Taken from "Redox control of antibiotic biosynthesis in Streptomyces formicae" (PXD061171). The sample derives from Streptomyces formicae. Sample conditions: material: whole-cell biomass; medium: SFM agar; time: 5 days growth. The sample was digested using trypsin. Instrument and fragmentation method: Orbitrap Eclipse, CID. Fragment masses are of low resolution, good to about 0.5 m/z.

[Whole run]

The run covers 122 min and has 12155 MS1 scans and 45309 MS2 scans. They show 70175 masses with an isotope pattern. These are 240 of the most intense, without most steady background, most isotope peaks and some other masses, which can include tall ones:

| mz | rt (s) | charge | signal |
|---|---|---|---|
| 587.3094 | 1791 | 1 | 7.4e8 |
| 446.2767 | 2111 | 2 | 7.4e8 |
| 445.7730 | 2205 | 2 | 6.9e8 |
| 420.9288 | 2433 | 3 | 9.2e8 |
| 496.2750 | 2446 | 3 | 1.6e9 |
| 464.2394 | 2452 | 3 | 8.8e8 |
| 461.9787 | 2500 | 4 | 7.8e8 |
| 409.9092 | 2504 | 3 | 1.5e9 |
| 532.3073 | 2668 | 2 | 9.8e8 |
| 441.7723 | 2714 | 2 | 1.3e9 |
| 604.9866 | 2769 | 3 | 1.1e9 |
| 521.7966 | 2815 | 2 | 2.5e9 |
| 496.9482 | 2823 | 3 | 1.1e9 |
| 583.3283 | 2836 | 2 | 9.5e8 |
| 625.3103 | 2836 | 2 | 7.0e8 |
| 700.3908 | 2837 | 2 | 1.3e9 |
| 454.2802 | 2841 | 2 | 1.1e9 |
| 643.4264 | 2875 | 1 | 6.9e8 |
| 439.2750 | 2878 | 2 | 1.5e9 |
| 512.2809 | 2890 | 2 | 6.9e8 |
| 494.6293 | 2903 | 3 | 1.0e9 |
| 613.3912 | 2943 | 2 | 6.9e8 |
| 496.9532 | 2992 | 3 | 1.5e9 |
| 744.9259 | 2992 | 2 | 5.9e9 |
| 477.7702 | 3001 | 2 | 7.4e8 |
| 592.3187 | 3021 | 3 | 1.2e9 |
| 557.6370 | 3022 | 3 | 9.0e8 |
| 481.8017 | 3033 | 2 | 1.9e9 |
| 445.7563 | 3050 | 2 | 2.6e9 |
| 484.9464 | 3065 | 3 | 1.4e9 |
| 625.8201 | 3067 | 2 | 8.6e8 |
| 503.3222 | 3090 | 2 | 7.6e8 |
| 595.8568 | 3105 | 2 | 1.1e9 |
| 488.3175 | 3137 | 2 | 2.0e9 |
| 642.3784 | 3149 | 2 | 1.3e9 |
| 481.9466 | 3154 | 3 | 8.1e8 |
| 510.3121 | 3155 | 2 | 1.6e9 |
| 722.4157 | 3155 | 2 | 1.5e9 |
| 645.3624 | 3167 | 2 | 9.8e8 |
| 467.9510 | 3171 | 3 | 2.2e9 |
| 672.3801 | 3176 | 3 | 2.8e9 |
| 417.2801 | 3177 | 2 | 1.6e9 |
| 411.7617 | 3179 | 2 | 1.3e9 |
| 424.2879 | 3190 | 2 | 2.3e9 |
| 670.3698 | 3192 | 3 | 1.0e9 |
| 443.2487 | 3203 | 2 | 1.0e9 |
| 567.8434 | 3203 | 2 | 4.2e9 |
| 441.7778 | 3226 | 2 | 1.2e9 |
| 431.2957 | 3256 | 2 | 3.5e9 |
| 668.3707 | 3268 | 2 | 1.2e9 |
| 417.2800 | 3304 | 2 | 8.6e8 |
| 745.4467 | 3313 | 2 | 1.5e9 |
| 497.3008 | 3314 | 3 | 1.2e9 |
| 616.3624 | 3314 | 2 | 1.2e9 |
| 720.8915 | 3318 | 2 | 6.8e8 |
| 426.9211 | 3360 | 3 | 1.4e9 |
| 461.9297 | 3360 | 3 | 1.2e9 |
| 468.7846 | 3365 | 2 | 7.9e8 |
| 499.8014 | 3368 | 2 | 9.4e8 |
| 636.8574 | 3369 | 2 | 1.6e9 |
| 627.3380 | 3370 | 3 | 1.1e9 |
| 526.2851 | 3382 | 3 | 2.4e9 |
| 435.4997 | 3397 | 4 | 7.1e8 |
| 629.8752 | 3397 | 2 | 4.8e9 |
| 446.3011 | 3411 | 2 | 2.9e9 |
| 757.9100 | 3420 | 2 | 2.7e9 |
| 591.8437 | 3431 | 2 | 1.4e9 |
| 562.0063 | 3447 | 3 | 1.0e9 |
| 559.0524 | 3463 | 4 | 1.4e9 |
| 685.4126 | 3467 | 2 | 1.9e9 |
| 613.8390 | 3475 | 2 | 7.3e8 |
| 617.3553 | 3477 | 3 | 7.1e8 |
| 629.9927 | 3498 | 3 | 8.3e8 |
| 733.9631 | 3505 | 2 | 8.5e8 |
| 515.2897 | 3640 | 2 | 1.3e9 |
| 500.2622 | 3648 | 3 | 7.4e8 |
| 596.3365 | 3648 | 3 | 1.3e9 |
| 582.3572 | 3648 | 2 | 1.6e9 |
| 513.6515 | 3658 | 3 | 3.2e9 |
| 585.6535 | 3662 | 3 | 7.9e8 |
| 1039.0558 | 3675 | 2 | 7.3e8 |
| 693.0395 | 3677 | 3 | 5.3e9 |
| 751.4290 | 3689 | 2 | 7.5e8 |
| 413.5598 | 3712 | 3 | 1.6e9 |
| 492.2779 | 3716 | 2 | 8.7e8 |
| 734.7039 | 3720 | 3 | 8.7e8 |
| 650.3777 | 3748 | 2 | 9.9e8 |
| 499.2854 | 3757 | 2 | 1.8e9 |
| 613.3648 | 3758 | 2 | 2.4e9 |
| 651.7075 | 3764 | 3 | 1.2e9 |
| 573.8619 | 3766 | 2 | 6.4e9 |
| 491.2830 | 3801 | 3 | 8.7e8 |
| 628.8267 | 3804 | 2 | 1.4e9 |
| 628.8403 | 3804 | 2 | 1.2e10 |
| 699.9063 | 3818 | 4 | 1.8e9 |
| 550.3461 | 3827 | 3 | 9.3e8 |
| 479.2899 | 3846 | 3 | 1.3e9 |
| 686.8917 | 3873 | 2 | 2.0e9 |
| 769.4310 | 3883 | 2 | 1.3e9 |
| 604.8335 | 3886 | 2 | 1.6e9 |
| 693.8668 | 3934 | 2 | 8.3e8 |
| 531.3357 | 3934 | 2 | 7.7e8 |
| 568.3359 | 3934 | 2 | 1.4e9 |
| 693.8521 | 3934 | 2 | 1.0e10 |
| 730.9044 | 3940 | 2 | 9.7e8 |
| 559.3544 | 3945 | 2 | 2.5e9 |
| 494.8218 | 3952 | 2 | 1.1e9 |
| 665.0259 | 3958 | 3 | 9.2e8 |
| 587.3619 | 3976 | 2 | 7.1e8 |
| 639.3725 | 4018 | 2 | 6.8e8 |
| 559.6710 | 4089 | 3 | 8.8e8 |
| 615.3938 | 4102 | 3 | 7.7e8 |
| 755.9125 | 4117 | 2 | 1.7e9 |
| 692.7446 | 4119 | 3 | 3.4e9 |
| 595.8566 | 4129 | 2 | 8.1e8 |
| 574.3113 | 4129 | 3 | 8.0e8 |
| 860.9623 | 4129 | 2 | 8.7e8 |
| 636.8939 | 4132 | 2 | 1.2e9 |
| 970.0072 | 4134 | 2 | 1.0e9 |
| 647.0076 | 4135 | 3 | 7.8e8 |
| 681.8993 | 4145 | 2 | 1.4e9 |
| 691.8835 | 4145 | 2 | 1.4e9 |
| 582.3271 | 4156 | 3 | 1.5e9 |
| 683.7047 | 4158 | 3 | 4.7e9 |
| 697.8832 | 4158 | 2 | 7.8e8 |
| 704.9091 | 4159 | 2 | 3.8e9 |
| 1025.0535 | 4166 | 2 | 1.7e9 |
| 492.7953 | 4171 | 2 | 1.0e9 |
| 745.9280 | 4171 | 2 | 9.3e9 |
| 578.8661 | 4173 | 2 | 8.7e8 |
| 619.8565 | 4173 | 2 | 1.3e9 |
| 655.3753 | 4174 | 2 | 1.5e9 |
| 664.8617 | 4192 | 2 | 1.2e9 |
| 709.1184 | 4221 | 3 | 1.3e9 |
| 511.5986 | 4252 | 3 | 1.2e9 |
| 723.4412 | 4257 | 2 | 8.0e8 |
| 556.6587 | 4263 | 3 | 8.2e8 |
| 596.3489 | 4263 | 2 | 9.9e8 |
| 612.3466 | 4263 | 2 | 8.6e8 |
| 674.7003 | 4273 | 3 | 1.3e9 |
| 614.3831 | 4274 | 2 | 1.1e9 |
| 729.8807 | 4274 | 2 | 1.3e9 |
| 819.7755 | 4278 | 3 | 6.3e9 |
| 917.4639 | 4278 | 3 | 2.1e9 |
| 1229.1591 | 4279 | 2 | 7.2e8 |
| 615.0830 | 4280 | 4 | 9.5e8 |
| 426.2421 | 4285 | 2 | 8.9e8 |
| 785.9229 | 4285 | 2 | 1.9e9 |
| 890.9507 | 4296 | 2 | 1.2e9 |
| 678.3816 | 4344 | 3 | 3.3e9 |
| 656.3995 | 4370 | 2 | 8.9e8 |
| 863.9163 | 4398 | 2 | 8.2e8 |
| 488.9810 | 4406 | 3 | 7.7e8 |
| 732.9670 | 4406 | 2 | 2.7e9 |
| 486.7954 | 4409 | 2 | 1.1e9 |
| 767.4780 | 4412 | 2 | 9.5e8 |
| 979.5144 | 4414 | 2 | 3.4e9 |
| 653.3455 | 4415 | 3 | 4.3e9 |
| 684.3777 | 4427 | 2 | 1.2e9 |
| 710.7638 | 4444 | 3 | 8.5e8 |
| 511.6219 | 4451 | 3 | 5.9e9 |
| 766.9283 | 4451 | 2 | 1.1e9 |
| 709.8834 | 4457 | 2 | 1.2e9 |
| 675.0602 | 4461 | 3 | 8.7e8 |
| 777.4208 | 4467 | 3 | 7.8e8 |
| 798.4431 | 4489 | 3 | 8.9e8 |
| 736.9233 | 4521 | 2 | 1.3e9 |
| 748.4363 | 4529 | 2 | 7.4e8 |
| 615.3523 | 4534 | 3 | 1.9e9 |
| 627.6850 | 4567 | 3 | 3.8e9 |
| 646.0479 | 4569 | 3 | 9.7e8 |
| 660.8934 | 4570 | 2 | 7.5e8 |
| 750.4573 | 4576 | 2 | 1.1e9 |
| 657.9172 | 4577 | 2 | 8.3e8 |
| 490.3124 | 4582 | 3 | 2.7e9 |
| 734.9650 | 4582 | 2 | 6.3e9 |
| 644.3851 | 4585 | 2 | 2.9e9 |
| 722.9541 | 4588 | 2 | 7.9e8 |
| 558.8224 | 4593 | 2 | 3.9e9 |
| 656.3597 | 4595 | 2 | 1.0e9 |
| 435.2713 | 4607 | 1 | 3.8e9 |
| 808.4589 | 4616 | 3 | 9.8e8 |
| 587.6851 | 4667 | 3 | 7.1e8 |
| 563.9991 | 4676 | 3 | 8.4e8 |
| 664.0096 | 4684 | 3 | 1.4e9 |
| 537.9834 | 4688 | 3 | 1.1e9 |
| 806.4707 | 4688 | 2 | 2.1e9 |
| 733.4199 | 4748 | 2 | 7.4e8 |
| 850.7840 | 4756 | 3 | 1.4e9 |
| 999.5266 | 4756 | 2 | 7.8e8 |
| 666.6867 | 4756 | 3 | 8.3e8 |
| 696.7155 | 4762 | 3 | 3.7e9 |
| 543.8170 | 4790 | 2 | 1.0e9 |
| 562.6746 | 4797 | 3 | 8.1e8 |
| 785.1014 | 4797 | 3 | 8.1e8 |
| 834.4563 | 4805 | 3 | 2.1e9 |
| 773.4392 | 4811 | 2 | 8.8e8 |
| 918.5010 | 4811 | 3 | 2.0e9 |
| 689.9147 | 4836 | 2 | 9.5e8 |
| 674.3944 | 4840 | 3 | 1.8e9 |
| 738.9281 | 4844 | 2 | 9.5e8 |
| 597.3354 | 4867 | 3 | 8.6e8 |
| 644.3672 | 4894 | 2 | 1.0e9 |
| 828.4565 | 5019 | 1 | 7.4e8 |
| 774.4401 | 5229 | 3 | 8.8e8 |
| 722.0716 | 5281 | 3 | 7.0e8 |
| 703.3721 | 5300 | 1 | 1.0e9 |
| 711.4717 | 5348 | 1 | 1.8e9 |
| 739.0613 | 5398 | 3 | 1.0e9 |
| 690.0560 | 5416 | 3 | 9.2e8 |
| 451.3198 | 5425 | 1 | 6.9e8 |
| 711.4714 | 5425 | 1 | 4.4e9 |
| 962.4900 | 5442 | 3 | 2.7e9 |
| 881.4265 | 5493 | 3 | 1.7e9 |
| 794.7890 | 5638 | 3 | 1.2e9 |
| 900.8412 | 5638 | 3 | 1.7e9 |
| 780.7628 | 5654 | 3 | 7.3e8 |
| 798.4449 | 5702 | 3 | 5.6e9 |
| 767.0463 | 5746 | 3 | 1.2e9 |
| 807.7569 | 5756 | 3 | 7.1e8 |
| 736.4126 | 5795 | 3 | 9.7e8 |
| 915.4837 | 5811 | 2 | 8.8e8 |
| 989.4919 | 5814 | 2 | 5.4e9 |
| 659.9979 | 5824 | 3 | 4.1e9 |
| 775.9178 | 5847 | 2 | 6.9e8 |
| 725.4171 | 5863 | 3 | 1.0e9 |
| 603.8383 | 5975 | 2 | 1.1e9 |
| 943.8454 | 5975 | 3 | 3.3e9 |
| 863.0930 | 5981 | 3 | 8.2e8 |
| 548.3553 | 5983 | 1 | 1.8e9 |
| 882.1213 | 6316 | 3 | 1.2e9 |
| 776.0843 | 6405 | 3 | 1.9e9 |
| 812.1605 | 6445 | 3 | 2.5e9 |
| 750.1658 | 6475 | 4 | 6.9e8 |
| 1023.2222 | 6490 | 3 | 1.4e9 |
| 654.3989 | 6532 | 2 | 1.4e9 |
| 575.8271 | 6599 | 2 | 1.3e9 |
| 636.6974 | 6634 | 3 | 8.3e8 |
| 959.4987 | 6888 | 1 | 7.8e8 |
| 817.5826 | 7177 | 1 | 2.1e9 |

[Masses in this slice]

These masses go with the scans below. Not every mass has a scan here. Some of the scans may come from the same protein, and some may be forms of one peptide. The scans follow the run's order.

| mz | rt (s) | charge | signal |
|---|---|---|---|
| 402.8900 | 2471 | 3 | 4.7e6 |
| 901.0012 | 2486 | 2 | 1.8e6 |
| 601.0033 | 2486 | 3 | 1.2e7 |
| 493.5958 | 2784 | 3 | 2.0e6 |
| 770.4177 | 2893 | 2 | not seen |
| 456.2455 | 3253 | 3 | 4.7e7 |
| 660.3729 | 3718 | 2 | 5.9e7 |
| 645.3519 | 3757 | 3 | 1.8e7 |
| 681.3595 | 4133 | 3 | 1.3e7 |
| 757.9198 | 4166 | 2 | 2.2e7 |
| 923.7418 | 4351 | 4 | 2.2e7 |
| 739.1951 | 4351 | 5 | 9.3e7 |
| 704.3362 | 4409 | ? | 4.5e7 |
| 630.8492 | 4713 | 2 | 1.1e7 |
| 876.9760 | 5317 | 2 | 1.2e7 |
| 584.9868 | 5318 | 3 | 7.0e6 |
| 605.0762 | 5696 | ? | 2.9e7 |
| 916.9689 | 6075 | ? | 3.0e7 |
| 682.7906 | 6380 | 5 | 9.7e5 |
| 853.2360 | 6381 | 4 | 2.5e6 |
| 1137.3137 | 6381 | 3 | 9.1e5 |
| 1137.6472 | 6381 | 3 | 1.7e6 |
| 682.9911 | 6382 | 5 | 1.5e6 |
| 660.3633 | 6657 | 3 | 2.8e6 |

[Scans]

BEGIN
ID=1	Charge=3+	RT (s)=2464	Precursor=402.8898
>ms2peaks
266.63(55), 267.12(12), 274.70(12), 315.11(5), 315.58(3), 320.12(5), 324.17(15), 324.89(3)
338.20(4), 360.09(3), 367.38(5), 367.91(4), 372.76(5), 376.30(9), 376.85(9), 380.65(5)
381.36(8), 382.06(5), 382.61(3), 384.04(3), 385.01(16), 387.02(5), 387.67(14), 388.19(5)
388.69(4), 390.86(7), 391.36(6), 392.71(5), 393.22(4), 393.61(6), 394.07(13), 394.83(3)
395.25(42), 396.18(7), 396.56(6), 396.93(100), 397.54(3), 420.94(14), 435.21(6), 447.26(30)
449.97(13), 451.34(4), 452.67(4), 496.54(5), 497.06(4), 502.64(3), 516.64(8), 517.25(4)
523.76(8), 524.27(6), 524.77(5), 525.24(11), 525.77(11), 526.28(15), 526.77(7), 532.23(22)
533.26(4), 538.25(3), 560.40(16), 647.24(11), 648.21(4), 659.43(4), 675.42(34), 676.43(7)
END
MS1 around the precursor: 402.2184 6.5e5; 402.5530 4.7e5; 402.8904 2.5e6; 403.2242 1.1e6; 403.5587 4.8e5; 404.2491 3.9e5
What each peak is:
ion	m/z
y3 +GYR	395.25
y4 +H	532.23
y4 2+	266.63
y5 +D	647.24
y5 2+	324.17
b1 +[+304.2071]-A	376.30
b2 +A	447.26
b3 +L	560.40
b4 +D	675.42
precursor-H2O 3+	396.93
y3 M+1	396.18
y4 M+1	533.26
y5 M+1	648.21
b4 M+1	676.43
Peptide matches:
1) [+304.2071]-AALDHGYR (confident, 99%)

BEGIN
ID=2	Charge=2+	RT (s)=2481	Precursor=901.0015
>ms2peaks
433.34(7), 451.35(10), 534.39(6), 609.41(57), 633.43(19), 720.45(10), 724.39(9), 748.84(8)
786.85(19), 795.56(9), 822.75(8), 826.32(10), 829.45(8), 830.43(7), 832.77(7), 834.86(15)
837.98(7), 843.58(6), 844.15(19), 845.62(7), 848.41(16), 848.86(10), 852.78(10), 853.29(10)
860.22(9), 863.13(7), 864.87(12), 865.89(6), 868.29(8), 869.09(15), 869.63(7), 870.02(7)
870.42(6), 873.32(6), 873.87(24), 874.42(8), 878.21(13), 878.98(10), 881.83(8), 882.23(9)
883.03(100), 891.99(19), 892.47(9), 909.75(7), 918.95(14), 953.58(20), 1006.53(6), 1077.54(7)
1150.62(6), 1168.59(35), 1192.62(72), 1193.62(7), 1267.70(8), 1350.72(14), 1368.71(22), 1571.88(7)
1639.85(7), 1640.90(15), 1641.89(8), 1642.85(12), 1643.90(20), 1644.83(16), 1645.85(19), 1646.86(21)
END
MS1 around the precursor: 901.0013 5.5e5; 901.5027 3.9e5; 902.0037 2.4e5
What each peak is:
ion	m/z
y1 +K[+304.2071]	451.35
y3 +GT	609.41
y4 +D	724.39
y5 +A	795.56
y7 +GT	953.58
y9 +SQ	1168.59
y10 +V	1267.70
y11 +T	1368.71
b3 +[+304.2071]-QTV	633.43
b4 +S	720.45
b5 +Q	848.41
b7 +GT	1006.53
b8 +A	1077.54
b9 +D	1192.62
b11 +GT	1350.72
y9-H2O	1150.62
precursor-H2O 2+	891.99
b9 M+1	1193.62
Peptide matches:
1) [+304.2071]-QTVSQGTADGTK[+304.2071] (confident, 99%)

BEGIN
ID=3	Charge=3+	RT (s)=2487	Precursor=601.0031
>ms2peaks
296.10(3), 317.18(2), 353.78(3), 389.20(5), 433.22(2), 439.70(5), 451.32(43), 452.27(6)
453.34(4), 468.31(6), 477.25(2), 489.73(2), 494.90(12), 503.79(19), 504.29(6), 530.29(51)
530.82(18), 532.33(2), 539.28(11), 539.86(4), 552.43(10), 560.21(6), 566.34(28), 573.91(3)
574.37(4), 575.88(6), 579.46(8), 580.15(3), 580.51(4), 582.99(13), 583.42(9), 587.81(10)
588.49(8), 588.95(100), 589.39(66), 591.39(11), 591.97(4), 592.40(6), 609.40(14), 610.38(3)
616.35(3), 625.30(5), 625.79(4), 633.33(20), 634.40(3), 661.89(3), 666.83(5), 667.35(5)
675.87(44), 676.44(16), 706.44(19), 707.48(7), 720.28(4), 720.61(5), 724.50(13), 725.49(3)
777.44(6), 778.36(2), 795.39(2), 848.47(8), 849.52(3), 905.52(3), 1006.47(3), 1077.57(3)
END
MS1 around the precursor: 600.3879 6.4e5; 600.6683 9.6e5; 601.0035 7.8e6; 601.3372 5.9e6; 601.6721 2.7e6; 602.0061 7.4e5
Same neutral mass as scan 2, at another charge and at about the same time. The peaks in common include that scan's b3, b5, b7, b8, y1, y3, y4 and y5.
What each peak is:
ion	m/z
y1 +K[+304.2071]	451.32
y2 +T	552.43
y3 +G	609.40
y4 +D	724.50
y5 +A	795.39
y7 2+ +GT	477.25
b3 +[+304.2071]-QTV	633.33
b5 +SQ	848.47
b6 +G	905.52
b7 +T	1006.47
b7 2+	503.79
b8 +A	1077.57
b8 2+	539.28
b11 2+ +DGT	675.87
y3-H2O	591.39
y4-H2O	706.44
y5-H2O	777.44
b7-H2O 2+	494.90
b8-H2O 2+	530.29
b9-H2O 2+	587.81
y1 M+1	452.27
y3 M+1	610.38
y4 M+1	725.49
y5-H2O M+1	778.36
b5 M+1	849.52
Peptide matches:
1) [+304.2071]-QTVSQGTADGTK[+304.2071] (confident, 99%)

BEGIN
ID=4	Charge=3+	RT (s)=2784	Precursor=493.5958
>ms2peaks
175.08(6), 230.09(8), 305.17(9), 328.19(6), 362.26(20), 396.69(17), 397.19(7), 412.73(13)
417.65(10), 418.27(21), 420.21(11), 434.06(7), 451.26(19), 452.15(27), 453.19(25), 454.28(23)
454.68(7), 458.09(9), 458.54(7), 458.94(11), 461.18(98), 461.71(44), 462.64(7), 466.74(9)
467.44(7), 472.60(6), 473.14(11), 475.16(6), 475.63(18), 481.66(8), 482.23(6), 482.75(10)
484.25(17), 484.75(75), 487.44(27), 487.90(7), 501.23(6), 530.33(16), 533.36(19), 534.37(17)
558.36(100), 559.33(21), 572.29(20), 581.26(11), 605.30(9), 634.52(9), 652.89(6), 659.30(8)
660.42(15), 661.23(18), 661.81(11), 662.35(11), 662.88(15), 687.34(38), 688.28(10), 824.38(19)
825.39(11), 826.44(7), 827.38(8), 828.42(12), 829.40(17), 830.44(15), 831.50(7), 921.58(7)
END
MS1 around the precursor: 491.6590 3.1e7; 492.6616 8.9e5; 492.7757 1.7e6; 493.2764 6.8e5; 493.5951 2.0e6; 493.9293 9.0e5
What each peak is:
ion	m/z
y1 +R	175.08
y3 +YY	501.23
y4 +A	572.29
y5 +D	687.34
y6 +H	824.38
y6 2+	412.73
y7 +P	921.58
y7 2+	461.18
b1 +[+304.2071]-G	362.26
b3 +PV	558.36
b5 2+ +PH	396.69
b9 2+	652.89
y3-NH3	484.25
a3	530.33
y5 M+1	688.28
y6 M+1	825.39
Peptide matches:
1) [+304.2071]-GPVPHDAYYR (confident, 99%)

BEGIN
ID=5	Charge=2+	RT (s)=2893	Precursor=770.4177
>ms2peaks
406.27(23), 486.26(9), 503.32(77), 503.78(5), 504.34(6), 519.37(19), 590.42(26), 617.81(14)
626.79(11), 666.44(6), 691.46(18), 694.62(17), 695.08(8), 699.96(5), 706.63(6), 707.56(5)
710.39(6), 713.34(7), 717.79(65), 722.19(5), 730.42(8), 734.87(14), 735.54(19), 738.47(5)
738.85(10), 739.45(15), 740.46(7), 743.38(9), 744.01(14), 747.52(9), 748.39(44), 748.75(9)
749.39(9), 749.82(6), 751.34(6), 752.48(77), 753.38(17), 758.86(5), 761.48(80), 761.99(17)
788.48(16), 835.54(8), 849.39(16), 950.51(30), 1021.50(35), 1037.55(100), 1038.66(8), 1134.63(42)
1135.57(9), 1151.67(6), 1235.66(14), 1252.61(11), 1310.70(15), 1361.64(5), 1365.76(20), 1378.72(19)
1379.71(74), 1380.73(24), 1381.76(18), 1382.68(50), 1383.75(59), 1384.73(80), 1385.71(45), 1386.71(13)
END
What each peak is:
ion	m/z
y4	503.32
y8	849.39
y9 +T	950.51
y10 +A	1021.50
y11 +L	1134.63
b1 +[+304.2071]-T	406.27
b2 +L	519.37
b3 +A	590.42
b4 +T	691.46
b5 +G	748.39
b6 +S	835.54
b8 +SD	1037.55
b9 +N	1151.67
b10 +T	1252.61
b11 +I	1365.76
y4-NH3	486.26
b5-H2O	730.42
b10-NH3	1235.66
precursor-H2O 2+	761.48
b8 M+1	1038.66
y11 M+1	1135.57
Peptide matches:
1) [+304.2071]-TLATGSSDNTIR (confident, 99%)

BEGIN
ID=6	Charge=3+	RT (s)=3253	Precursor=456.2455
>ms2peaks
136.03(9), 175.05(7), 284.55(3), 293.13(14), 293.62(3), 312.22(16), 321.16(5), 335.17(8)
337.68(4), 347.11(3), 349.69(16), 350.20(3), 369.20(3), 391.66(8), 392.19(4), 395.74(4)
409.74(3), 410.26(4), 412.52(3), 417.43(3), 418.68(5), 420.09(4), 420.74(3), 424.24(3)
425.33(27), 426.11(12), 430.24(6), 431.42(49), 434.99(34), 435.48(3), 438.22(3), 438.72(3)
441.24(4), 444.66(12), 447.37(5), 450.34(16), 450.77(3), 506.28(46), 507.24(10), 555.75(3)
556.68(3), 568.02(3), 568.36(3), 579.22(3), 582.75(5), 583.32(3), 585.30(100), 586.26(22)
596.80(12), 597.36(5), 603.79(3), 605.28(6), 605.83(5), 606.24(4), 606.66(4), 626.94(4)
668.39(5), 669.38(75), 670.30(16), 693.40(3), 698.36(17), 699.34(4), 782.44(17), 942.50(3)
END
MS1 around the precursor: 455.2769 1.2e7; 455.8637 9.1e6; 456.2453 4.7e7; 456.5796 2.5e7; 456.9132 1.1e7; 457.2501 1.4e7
What each peak is:
ion	m/z
y1 +R	175.05
y2 +H	312.22
y3 +L	425.33
y4 +C[+57.0215]	585.30
y4 2+	293.13
y5 +L	698.36
y5 2+	349.69
y6 2+ +Y	431.42
b2 +[+304.2071]-SN	506.28
b3 +Y	669.38
b4 +L	782.44
b4 2+	391.66
b5 +C[+57.0215]	942.50
b7 2+ +LH	596.80
precursor-H2O 3+	450.34
immonium Y	136.03
b2 M+1	507.24
y4 M+1	586.26
b3 M+1	670.30
y5 M+1	699.34
Peptide matches:
1) [+304.2071]-SNYLC[+57.0215]LHR (confident, 99%)

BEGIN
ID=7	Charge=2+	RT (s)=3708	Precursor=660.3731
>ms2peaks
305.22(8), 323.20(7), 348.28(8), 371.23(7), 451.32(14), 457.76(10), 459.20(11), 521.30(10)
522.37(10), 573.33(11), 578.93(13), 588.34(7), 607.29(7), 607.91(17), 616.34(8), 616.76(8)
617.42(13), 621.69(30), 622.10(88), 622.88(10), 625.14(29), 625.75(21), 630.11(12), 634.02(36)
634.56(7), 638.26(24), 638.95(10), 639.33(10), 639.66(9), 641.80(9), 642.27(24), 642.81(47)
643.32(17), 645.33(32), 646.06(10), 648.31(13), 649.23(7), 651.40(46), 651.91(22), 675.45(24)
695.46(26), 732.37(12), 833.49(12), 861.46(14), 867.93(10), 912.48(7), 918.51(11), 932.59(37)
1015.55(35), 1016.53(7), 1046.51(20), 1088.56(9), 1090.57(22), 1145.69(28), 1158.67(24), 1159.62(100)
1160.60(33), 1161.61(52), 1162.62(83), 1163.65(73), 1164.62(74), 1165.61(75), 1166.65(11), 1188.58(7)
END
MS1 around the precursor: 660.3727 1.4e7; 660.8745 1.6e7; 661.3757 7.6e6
What each peak is:
ion	m/z
y5	588.34
y6 +S	675.45
y7 +W	861.46
y8 +G	918.51
b2 +[+304.2071]-PG	459.20
b3 +W	645.33
b4 +S	732.37
b5 +T	833.49
b6 +V	932.59
b7 +N	1046.51
b8 +V	1145.69
y3-NH3	371.23
a3	617.42
precursor-H2O 2+	651.40
Peptide matches:
1) [+304.2071]-PGWSTVNVR (confident, 99%)

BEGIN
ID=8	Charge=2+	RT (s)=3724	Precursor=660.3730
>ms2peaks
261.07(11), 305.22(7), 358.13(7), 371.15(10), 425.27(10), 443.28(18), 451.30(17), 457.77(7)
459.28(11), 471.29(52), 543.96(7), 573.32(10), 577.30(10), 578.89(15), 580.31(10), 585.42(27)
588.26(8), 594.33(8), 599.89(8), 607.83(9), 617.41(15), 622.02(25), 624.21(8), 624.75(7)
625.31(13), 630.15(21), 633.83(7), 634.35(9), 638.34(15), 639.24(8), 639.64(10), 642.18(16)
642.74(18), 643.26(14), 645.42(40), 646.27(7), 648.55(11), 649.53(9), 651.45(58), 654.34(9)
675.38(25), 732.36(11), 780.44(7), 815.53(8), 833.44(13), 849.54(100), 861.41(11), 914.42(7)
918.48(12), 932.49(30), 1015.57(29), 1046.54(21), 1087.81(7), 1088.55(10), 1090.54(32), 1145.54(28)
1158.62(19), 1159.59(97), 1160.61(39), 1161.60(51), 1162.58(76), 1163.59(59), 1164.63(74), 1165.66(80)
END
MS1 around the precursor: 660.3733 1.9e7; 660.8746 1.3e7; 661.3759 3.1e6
The same precursor as scan 7 and at about the same time. Recurring here: scan 7's b5, b6, b7, b8, y5, y6, y7 and y8.
What each peak is:
ion	m/z
y5	588.26
y6 +S	675.38
y7 +W	861.41
y8 +G	918.48
b2 +[+304.2071]-PG	459.28
b3 +W	645.42
b4 +S	732.36
b5 +T	833.44
b6 +V	932.49
b7 +N	1046.54
b8 +V	1145.54
y3-NH3	371.15
b6-H2O	914.42
a3	617.41
precursor-H2O 2+	651.45
b3 M+1	646.27
Peptide matches:
1) [+304.2071]-PGWSTVNVR (confident, 99%)

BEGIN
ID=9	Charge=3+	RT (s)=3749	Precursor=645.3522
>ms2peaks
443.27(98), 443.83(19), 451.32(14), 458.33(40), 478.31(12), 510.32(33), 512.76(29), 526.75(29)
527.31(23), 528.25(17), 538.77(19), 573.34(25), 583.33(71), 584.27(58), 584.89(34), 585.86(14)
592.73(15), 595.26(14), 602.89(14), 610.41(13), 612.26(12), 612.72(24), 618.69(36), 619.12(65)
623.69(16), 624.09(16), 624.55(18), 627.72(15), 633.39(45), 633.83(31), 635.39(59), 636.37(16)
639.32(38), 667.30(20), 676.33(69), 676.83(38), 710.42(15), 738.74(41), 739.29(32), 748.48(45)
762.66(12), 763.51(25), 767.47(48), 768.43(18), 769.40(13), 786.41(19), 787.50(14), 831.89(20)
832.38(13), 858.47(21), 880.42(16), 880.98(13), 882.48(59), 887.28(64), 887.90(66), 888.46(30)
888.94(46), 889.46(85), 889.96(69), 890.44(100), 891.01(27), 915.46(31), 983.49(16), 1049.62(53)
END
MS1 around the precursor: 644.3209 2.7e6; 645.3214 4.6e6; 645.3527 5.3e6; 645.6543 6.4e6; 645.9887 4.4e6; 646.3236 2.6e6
What each peak is:
ion	m/z
y5	612.26
y7 +SS	786.41
y8 2+ +V	443.27
b3 +[+304.2071]-TTQ	635.39
b4 +L	748.48
b6 +WD	1049.62
b8 2+ +VS	618.69
b10 2+ +SP	710.42
b12 2+ +SR	831.89
b13 2+ +P	880.42
b3 M+1	636.37
Peptide matches:
1) [+304.2071]-TTQLWDVSSPSRPR (confident, 99%)

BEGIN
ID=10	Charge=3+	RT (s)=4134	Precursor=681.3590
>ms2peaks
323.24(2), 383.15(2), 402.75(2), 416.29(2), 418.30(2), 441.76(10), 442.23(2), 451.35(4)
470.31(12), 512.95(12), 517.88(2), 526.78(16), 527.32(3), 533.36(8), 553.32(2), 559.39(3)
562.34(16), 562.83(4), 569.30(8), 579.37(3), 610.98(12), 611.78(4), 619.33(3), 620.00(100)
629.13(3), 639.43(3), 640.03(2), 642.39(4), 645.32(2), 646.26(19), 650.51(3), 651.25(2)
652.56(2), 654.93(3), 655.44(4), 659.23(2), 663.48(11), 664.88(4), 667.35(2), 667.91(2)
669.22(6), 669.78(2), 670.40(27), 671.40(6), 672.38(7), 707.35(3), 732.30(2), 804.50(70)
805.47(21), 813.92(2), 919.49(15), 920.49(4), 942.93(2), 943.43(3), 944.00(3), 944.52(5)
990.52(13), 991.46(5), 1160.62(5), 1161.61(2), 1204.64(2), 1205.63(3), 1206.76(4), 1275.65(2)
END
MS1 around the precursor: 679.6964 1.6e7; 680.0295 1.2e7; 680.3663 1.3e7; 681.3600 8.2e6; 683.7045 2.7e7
What each peak is:
ion	m/z
y3 +LQR	416.29
y4 +Y	579.37
y5 +A	650.51
y6 +G	707.35
y7 +P	804.50
y8 +D	919.49
y9 +A	990.52
y11 +GL	1160.62
y12 +D	1275.65
b1 +[+304.2071]-I	418.30
b2 +D	533.36
b3 +H	670.40
b5 2+ +PD	441.76
b6 2+ +G	470.31
b7 2+ +L	526.78
b9 2+ +AD	620.00
b12 2+ +PGA	732.30
b8-H2O 2+	553.32
b9-H2O 2+	610.98
a3	642.39
b8 2+ or y4-NH3	562.34
b3 M+1	671.40
y7 M+1	805.47
y8 M+1	920.49
y9 M+1	991.46
y11 M+1	1161.61
Peptide matches:
1) [+304.2071]-IDHPDGLADPGAYLQR (confident, 99%)

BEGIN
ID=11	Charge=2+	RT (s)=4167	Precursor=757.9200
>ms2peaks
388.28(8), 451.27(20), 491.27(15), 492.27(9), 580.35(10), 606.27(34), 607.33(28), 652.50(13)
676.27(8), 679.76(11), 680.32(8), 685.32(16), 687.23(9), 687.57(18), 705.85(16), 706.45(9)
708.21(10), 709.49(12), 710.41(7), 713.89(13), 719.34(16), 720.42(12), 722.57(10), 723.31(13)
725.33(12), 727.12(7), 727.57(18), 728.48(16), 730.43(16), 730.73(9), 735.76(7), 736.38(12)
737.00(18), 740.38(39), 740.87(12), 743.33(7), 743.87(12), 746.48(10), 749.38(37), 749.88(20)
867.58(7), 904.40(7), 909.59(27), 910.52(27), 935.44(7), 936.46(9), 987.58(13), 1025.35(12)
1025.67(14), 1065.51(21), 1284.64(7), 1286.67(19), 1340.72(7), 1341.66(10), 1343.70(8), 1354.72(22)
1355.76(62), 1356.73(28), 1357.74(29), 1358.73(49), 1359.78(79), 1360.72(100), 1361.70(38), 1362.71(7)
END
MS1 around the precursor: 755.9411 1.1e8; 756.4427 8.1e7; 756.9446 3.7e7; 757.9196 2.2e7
What each peak is:
ion	m/z
y1 +K[+304.2071]	451.27
y2 +E	580.35
y3 +E	709.49
y5 +LS	909.59
b1 +[+304.2071]-W	491.27
b2 +D	606.27
b3 +L	719.34
b5 +SE	935.44
Peptide matches:
1) [+304.2071]-WDLSEEK[+304.2071] (fairly confident, 90%)

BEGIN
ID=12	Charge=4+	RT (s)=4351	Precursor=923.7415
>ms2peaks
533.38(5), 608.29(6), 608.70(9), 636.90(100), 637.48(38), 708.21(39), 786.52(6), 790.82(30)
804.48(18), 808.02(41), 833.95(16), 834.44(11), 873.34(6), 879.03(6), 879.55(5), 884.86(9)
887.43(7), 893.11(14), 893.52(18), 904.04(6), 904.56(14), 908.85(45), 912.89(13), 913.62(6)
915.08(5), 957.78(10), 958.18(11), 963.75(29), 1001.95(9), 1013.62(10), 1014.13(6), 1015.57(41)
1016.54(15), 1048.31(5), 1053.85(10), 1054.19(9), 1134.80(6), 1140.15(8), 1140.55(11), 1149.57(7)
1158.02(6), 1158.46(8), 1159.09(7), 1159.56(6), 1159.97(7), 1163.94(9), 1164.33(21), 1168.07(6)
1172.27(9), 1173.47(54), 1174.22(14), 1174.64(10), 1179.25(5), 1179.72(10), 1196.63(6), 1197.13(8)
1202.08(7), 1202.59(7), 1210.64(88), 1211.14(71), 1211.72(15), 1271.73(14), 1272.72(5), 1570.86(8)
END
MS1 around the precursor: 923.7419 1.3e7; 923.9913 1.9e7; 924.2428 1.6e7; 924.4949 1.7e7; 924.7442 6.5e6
What each peak is:
ion	m/z
y9	1015.57
y15 2+	833.95
y16 3+ +R	608.70
y19 3+ +LGE	708.21
y22 3+ +GLE	808.02
y26 3+	963.75
y27 3+ +D	1001.95
y28 3+ +R	1054.19
b2 +[+304.2071]-ID	533.38
b4 +RD	804.48
b8	1271.73
b11 +GLE	1570.86
b15 2+	1013.62
b19 2+	1210.64
b21 3+ +TR	893.52
b28 3+	1140.55
b29 3+ +V	1173.47
a5	904.56
y9 M+1	1016.54
Peptide matches:
1) [+304.2071]-IDRDQPLEGLELGERPAPETRPGWSTVNVR (fairly confident, 90%)

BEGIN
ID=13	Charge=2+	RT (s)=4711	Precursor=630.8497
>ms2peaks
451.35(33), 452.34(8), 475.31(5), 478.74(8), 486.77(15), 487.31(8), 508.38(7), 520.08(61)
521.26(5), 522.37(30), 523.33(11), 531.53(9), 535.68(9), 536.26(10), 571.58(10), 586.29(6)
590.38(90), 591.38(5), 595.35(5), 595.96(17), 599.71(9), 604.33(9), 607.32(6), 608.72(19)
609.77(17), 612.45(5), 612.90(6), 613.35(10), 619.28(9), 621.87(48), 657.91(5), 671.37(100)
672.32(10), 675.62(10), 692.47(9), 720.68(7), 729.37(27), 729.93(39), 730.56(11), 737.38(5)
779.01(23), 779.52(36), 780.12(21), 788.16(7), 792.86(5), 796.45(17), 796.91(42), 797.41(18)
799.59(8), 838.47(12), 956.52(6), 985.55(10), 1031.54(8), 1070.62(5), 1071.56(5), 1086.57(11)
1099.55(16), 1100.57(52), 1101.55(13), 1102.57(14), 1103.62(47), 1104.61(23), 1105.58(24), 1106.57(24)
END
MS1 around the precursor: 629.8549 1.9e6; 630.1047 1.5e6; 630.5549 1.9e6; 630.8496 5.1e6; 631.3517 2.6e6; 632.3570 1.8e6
What each peak is:
ion	m/z
y5	671.37
b2 +[+304.2071]-GL	475.31
b3 +D	590.38
b4 +F	737.38
b5 +T	838.47
b6 +F	985.55
b7 +T	1086.57
precursor-H2O 2+	621.87
b3 M+1	591.38
y5 M+1	672.32
Peptide matches:
1) [+304.2071]-GLDFTFTR (confident, 98%)

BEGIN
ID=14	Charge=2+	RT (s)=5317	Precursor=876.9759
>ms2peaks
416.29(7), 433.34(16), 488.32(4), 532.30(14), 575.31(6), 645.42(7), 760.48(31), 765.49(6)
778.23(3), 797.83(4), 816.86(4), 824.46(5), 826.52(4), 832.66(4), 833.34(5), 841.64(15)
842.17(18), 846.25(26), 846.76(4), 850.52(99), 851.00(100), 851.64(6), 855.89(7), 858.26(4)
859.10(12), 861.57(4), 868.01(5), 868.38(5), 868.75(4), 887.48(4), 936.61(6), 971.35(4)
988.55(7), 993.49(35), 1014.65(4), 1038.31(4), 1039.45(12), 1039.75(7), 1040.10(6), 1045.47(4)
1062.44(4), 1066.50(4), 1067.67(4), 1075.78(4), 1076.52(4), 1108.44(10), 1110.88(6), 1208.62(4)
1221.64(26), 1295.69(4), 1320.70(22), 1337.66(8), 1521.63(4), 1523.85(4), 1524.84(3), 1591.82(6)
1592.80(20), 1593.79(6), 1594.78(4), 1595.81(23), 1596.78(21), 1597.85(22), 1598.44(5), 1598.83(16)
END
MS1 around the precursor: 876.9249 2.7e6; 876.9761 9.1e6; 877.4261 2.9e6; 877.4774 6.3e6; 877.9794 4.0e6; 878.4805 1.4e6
What each peak is:
ion	m/z
y4	416.29
y7 +GYE	765.49
y9 +DI	993.49
y10 +D	1108.44
y11 +L	1221.64
y12 +V	1320.70
b1 +[+304.2071]-Q	433.34
b2 +V	532.30
b3 +L	645.42
b4 +D	760.48
b6 +DI	988.55
b7 +G	1045.47
b8 +Y	1208.62
b9 +E	1337.66
precursor-H2O 2+	868.01
Peptide matches:
1) [+304.2071]-QVLDDIGYELAGR (confident, 99%)

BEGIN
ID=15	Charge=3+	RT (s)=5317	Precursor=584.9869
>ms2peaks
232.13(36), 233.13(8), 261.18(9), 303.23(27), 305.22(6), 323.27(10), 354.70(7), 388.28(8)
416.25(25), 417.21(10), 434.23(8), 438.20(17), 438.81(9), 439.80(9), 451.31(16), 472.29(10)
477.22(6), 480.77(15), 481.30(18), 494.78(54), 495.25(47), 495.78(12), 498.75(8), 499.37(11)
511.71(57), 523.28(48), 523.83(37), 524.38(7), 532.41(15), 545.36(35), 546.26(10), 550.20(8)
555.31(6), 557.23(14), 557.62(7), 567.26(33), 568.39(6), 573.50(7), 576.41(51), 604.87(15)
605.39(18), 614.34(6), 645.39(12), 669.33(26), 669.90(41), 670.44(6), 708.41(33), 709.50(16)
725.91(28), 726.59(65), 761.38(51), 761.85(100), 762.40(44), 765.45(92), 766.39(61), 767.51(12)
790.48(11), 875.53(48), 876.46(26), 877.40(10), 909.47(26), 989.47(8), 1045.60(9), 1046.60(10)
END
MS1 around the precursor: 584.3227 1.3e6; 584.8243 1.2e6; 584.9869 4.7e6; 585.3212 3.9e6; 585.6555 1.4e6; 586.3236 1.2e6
The same neutral mass as scan 14, in a different charge state and at about the same time. Shared peaks include that scan's b2, b3, b7, y4 and y7.
What each peak is:
ion	m/z
y2 +GR	232.13
y3 +A	303.23
y4 +L	416.25
y5 +E	545.36
y6 +Y	708.41
y6 2+	354.70
y7 +G	765.45
y8 2+ +I	439.80
b2 +[+304.2071]-QV	532.41
b3 +L	645.39
b5 +DD	875.53
b6 2+ +I	494.78
b7 +G	1045.60
b7 2+	523.28
b8 2+ +Y	604.87
b9 2+ +E	669.33
b10 2+ +L	725.91
b11 2+ +A	761.85
y4 M+1	417.21
y5 M+1	546.26
y6 M+1	709.50
b5 M+1	876.46
Peptide matches:
1) [+304.2071]-QVLDDIGYELAGR (confident, 99%)

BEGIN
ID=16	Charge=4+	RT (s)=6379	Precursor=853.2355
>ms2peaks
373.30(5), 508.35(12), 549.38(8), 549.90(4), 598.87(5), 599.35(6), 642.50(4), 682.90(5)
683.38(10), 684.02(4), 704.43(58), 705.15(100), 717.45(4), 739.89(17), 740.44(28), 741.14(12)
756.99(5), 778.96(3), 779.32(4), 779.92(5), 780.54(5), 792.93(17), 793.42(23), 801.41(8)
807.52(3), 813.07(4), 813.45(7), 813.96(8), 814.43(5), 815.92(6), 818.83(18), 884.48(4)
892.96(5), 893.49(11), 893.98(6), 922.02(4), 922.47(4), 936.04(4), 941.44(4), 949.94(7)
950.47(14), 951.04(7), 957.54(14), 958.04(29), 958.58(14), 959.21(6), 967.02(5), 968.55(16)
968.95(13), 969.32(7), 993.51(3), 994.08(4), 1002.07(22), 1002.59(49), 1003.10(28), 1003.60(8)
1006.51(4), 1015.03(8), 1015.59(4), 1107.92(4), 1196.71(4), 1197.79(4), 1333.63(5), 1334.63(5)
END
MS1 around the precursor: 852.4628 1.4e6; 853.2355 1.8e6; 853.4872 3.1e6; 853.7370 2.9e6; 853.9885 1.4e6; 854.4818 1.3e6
What each peak is:
ion	m/z
y2 +GK[+304.2071]	508.35
y11 2+	704.43
y12 2+ +A	739.89
y16 2+	950.47
y17 2+ +E	1015.03
b4	717.45
b8 2+	549.38
b15 2+	893.49
b17 2+ +FA	1002.07
b16-H2O 2+	957.54
Peptide matches:
1) [+304.2071]-ALDLPVLAVSVEGDTFAPPGALDHLVGK[+304.2071] (fairly confident, 90%)

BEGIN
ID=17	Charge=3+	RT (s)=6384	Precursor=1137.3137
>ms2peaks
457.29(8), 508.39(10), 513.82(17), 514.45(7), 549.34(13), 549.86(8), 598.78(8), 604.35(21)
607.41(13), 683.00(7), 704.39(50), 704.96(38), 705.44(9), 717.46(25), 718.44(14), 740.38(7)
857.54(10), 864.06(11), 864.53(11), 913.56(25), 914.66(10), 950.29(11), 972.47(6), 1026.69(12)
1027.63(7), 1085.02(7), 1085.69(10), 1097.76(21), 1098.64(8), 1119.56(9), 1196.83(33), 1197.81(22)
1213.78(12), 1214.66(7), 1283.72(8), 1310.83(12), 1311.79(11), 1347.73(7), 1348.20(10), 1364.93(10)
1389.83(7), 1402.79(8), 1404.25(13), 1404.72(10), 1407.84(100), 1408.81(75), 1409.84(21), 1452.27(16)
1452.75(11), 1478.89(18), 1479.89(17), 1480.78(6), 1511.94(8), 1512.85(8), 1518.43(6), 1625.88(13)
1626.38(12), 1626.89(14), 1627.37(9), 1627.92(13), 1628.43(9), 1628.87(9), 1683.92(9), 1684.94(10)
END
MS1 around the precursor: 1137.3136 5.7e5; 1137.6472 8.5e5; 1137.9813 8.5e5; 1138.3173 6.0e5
Same neutral mass as scan 16, in a different charge state and at about the same time. The peaks in common include scan 16's b4, b8 2+, y2, y11 2+ and y16 2+.
What each peak is:
ion	m/z
y2 +GK[+304.2071]	508.39
y3 +V	607.41
y5 +HL	857.54
y6 +D	972.47
y7 +L	1085.69
y9 +GA	1213.78
y10 +P	1310.83
y11 +P	1407.84
y11 2+	704.39
y12 +A	1478.89
y13 +F	1625.88
y14 2+ +T	864.06
y16 2+ +GD	950.29
y24 2+	1347.73
y25 2+ +L	1404.25
b3 +[+304.2071]-ALD	604.35
b4 +L	717.46
b6 +PV	913.56
b6 2+	457.29
b7 +L	1026.69
b7 2+	513.82
b8 +A	1097.76
b8 2+	549.34
b9 +V	1196.83
b10 +S	1283.72
b12 +VE	1511.94
b14 +GD	1683.92
y11-H2O	1389.83
b11-H2O	1364.93
b26 2+ or y26-H2O 2+	1452.27
b4 M+1	718.44
b6 M+1	914.66
b7 M+1	1027.63
b9 M+1	1197.81
y9 M+1	1214.66
y10 M+1	1311.79
y11 M+1	1408.81
y12 M+1	1479.89
b12 M+1	1512.85
b14 M+1	1684.94
Peptide matches:
1) [+304.2071]-ALDLPVLAVSVEGDTFAPPGALDHLVGK[+304.2071] (confident, 99%)

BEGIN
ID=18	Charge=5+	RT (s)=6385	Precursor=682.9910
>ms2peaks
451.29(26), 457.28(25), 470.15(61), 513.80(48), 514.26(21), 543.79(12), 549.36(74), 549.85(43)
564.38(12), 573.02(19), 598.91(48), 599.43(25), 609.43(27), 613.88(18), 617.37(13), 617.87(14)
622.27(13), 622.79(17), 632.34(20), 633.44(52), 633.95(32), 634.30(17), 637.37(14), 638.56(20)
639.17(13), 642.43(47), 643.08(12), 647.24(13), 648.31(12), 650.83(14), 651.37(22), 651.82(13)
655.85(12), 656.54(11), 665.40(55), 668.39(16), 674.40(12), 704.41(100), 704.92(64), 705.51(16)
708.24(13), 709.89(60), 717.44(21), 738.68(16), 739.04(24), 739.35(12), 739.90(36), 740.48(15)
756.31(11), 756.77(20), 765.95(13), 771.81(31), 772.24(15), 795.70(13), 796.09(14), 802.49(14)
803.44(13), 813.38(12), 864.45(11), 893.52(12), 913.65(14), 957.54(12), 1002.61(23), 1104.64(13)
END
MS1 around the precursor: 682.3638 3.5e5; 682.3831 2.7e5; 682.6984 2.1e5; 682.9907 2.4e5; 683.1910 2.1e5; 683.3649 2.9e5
What each peak is:
ion	m/z
y1 +K[+304.2071]	451.29
y12 2+	739.90
y16 3+	633.95
y18 3+ +VE	709.89
y20 3+ +VS	771.81
b4	717.44
b6 +PV	913.65
Peptide matches:
1) [+304.2071]-ALDLPVLAVSVEGDTFAPPGALDHLVGK[+304.2071] via the M+1 peak (confident, 99%)

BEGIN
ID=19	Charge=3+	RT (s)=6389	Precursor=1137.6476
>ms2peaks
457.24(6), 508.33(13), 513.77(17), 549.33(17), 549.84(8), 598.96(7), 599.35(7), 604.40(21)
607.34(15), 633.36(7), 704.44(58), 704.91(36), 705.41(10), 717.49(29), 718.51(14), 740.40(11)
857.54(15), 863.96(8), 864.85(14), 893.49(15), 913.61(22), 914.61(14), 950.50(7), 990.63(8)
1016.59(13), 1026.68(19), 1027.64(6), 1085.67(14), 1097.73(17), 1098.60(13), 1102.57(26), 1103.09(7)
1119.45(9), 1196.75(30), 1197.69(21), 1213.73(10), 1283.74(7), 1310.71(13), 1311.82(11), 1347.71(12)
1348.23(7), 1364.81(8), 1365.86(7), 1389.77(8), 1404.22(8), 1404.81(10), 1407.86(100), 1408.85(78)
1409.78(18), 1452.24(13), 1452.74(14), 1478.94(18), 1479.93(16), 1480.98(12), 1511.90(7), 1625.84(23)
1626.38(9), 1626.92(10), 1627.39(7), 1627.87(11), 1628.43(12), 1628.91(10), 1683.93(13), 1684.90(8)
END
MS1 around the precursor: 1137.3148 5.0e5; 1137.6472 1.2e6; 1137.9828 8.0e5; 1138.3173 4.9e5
What each peak is:
ion	m/z
y2 +GK[+304.2071]	508.33
y5 +HLV	857.54
y7 +LD	1085.67
y9 +GA	1213.73
y10 +P	1310.71
y11 +P	1407.86
y11 2+	704.44
y12 +A	1478.94
y13 +F	1625.84
y14 2+ +T	863.96
y16 2+ +GD	950.50
y24 2+	1347.71
y25 2+ +L	1404.22
b3 +[+304.2071]-ALD	604.40
b4 +L	717.49
b6 +PV	913.61
b7 +L	1026.68
b8 +A	1097.73
b8 2+	549.33
b9 +V	1196.75
b10 +S	1283.74
b12 +VE	1511.90
b14 +GD	1683.93
b15 2+ +T	893.49
y11-H2O	1389.77
b11-H2O	1364.81
y3 or y9 2+	607.34
b26 2+ or y26-H2O 2+	1452.24
b4 M+1	718.51
b6 M+1	914.61
b7 M+1	1027.64
b8 M+1	1098.60
b9 M+1	1197.69
y10 M+1	1311.82
b11-H2O M+1	1365.86
y11 M+1	1408.85
y12 M+1	1479.93
b14 M+1	1684.90
Peptide matches:
1) [+304.2071]-ALDLPVLAVSVEGDTFAPPGALDHLVGK[+304.2071] via the M+1 peak (confident, 99%)

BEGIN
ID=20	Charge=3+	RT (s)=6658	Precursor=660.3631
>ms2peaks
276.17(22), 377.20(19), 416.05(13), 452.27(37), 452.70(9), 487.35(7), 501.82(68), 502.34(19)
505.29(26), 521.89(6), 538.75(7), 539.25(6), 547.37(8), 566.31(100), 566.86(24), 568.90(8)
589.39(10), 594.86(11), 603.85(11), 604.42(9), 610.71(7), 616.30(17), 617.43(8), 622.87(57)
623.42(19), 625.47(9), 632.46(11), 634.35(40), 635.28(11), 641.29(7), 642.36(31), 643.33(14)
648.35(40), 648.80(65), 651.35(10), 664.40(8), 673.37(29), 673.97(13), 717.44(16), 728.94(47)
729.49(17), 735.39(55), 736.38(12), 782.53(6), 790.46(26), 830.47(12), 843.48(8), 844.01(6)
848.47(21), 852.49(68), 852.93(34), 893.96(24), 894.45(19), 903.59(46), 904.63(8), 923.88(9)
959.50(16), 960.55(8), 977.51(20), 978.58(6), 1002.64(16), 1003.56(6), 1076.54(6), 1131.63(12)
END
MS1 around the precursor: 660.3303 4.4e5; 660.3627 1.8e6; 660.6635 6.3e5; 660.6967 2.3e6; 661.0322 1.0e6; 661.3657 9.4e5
What each peak is:
ion	m/z
y2 +TR	276.17
y3 +T	377.20
y4 +Q	505.29
y5 +E	634.35
y6 +T	735.39
y7 +L	848.47
y8 +E	977.51
y9 +V	1076.54
y9 2+	538.75
b4	790.46
b5 +L	903.59
b5 2+	452.27
b6 +V	1002.64
b6 2+	501.82
b7 +E	1131.63
b7 2+	566.31
b8 2+ +L	622.87
b9 2+ +T	673.37
b12 2+ +EQT	852.49
y4-H2O	487.35
y5-H2O	616.30
y7-H2O	830.47
y8-H2O	959.50
b9-H2O 2+	664.40
b10-H2O 2+	728.94
b12-H2O 2+	843.48
b13-H2O 2+	893.96
y5-H2O M+1	617.43
y5 M+1	635.28
y6 M+1	736.38
b5 M+1	904.63
y8-H2O M+1	960.55
y8 M+1	978.58
b6 M+1	1003.56
Peptide matches:
1) [+304.2071]-WADLLVELTEQTTR (confident, 99%)

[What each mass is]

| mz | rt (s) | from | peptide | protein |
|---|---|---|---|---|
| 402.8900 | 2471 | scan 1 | [+304.2071]-AALDHGYR | Hydrolase of the alpha/beta superfamily (A0A291Q600) |
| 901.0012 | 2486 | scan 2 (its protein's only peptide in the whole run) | [+304.2071]-QTVSQGTADGTK[+304.2071] | Collagen alpha 1(I) chain (A0A291QFK4) (rests on one peptide) |
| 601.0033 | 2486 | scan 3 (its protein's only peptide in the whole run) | [+304.2071]-QTVSQGTADGTK[+304.2071] | Collagen alpha 1(I) chain (A0A291QFK4) (rests on one peptide) |
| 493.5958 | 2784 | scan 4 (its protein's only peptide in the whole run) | [+304.2071]-GPVPHDAYYR | D-alanyl-D-alanine carboxypeptidase (A0A291Q4E9) (rests on one peptide) |
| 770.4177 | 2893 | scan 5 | [+304.2071]-TLATGSSDNTIR | High-affnity carbon uptake protein Hat/HatR (A0A291QCH2) |
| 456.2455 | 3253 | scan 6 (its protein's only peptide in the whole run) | [+304.2071]-SNYLC[+57.0215]LHR | ATP-dependent helicase DinG (A0A291QHB8) (rests on one peptide) |
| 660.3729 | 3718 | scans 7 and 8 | [+304.2071]-PGWSTVNVR | Putative dehydrogenase (A0A291QFN7) |
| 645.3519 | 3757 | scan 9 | [+304.2071]-TTQLWDVSSPSRPR | High-affnity carbon uptake protein Hat/HatR (A0A291QCH2) |
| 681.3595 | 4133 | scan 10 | [+304.2071]-IDHPDGLADPGAYLQR | Malto-oligosyltrehalose synthase (A0A291QIH6) |
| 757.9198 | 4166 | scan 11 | [+304.2071]-WDLSEEK[+304.2071] | Malto-oligosyltrehalose synthase (A0A291QIH6) |
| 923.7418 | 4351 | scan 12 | [+304.2071]-IDRDQPLEGLELGERPAPETRPGWSTVNVR | Putative dehydrogenase (A0A291QFN7) |
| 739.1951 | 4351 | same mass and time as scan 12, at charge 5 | [+304.2071]-IDRDQPLEGLELGERPAPETRPGWSTVNVR | Putative dehydrogenase (A0A291QFN7) |
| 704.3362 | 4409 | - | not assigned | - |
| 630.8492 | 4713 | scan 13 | [+304.2071]-GLDFTFTR | glutamate-1-semialdehyde 2,1-aminomutase (A0A291QDM9) |
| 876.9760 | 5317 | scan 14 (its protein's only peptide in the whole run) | [+304.2071]-QVLDDIGYELAGR | Copper chaperone (A0A291QK67) (rests on one peptide) |
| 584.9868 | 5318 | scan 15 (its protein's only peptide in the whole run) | [+304.2071]-QVLDDIGYELAGR | Copper chaperone (A0A291QK67) (rests on one peptide) |
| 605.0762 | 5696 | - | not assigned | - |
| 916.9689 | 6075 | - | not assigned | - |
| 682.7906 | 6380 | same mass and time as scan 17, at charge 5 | [+304.2071]-ALDLPVLAVSVEGDTFAPPGALDHLVGK[+304.2071] | Hydrolase of the alpha/beta superfamily (A0A291Q600) |
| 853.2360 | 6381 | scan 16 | [+304.2071]-ALDLPVLAVSVEGDTFAPPGALDHLVGK[+304.2071] | Hydrolase of the alpha/beta superfamily (A0A291Q600) |
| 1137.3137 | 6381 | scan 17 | [+304.2071]-ALDLPVLAVSVEGDTFAPPGALDHLVGK[+304.2071] | Hydrolase of the alpha/beta superfamily (A0A291Q600) |
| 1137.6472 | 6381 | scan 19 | [+304.2071]-ALDLPVLAVSVEGDTFAPPGALDHLVGK[+304.2071] via the M+1 peak | Hydrolase of the alpha/beta superfamily (A0A291Q600) |
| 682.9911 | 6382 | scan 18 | [+304.2071]-ALDLPVLAVSVEGDTFAPPGALDHLVGK[+304.2071] via the M+1 peak | Hydrolase of the alpha/beta superfamily (A0A291Q600) |
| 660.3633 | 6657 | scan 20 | [+304.2071]-WADLLVELTEQTTR | Malto-oligosyltrehalose synthase (A0A291QIH6) |

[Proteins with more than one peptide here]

- Scans 1, 16, 17, 18 and 19: 2 peptides of Hydrolase of the alpha/beta superfamily (KY5_2202c, A0A291Q600). These scans cover residues 104-111 and 243-270 of its 324 residues.
- Scans 5 and 9: 2 peptides of High-affnity carbon uptake protein Hat/HatR (KY5_4304c, A0A291QCH2). These scans cover residues 876-887 and 1102-1115 of its 1328 residues.
- Scans 7, 8 and 12: 2 peptides of Putative dehydrogenase (KY5_5404, A0A291QFN7). These scans cover residues 9-38 of its 320 residues.
- Scans 10, 11 and 20: 3 peptides of Malto-oligosyltrehalose synthase (KY5_6309c, A0A291QIH6). These scans cover residues 245-260, 540-553 and 695-701 of its 810 residues.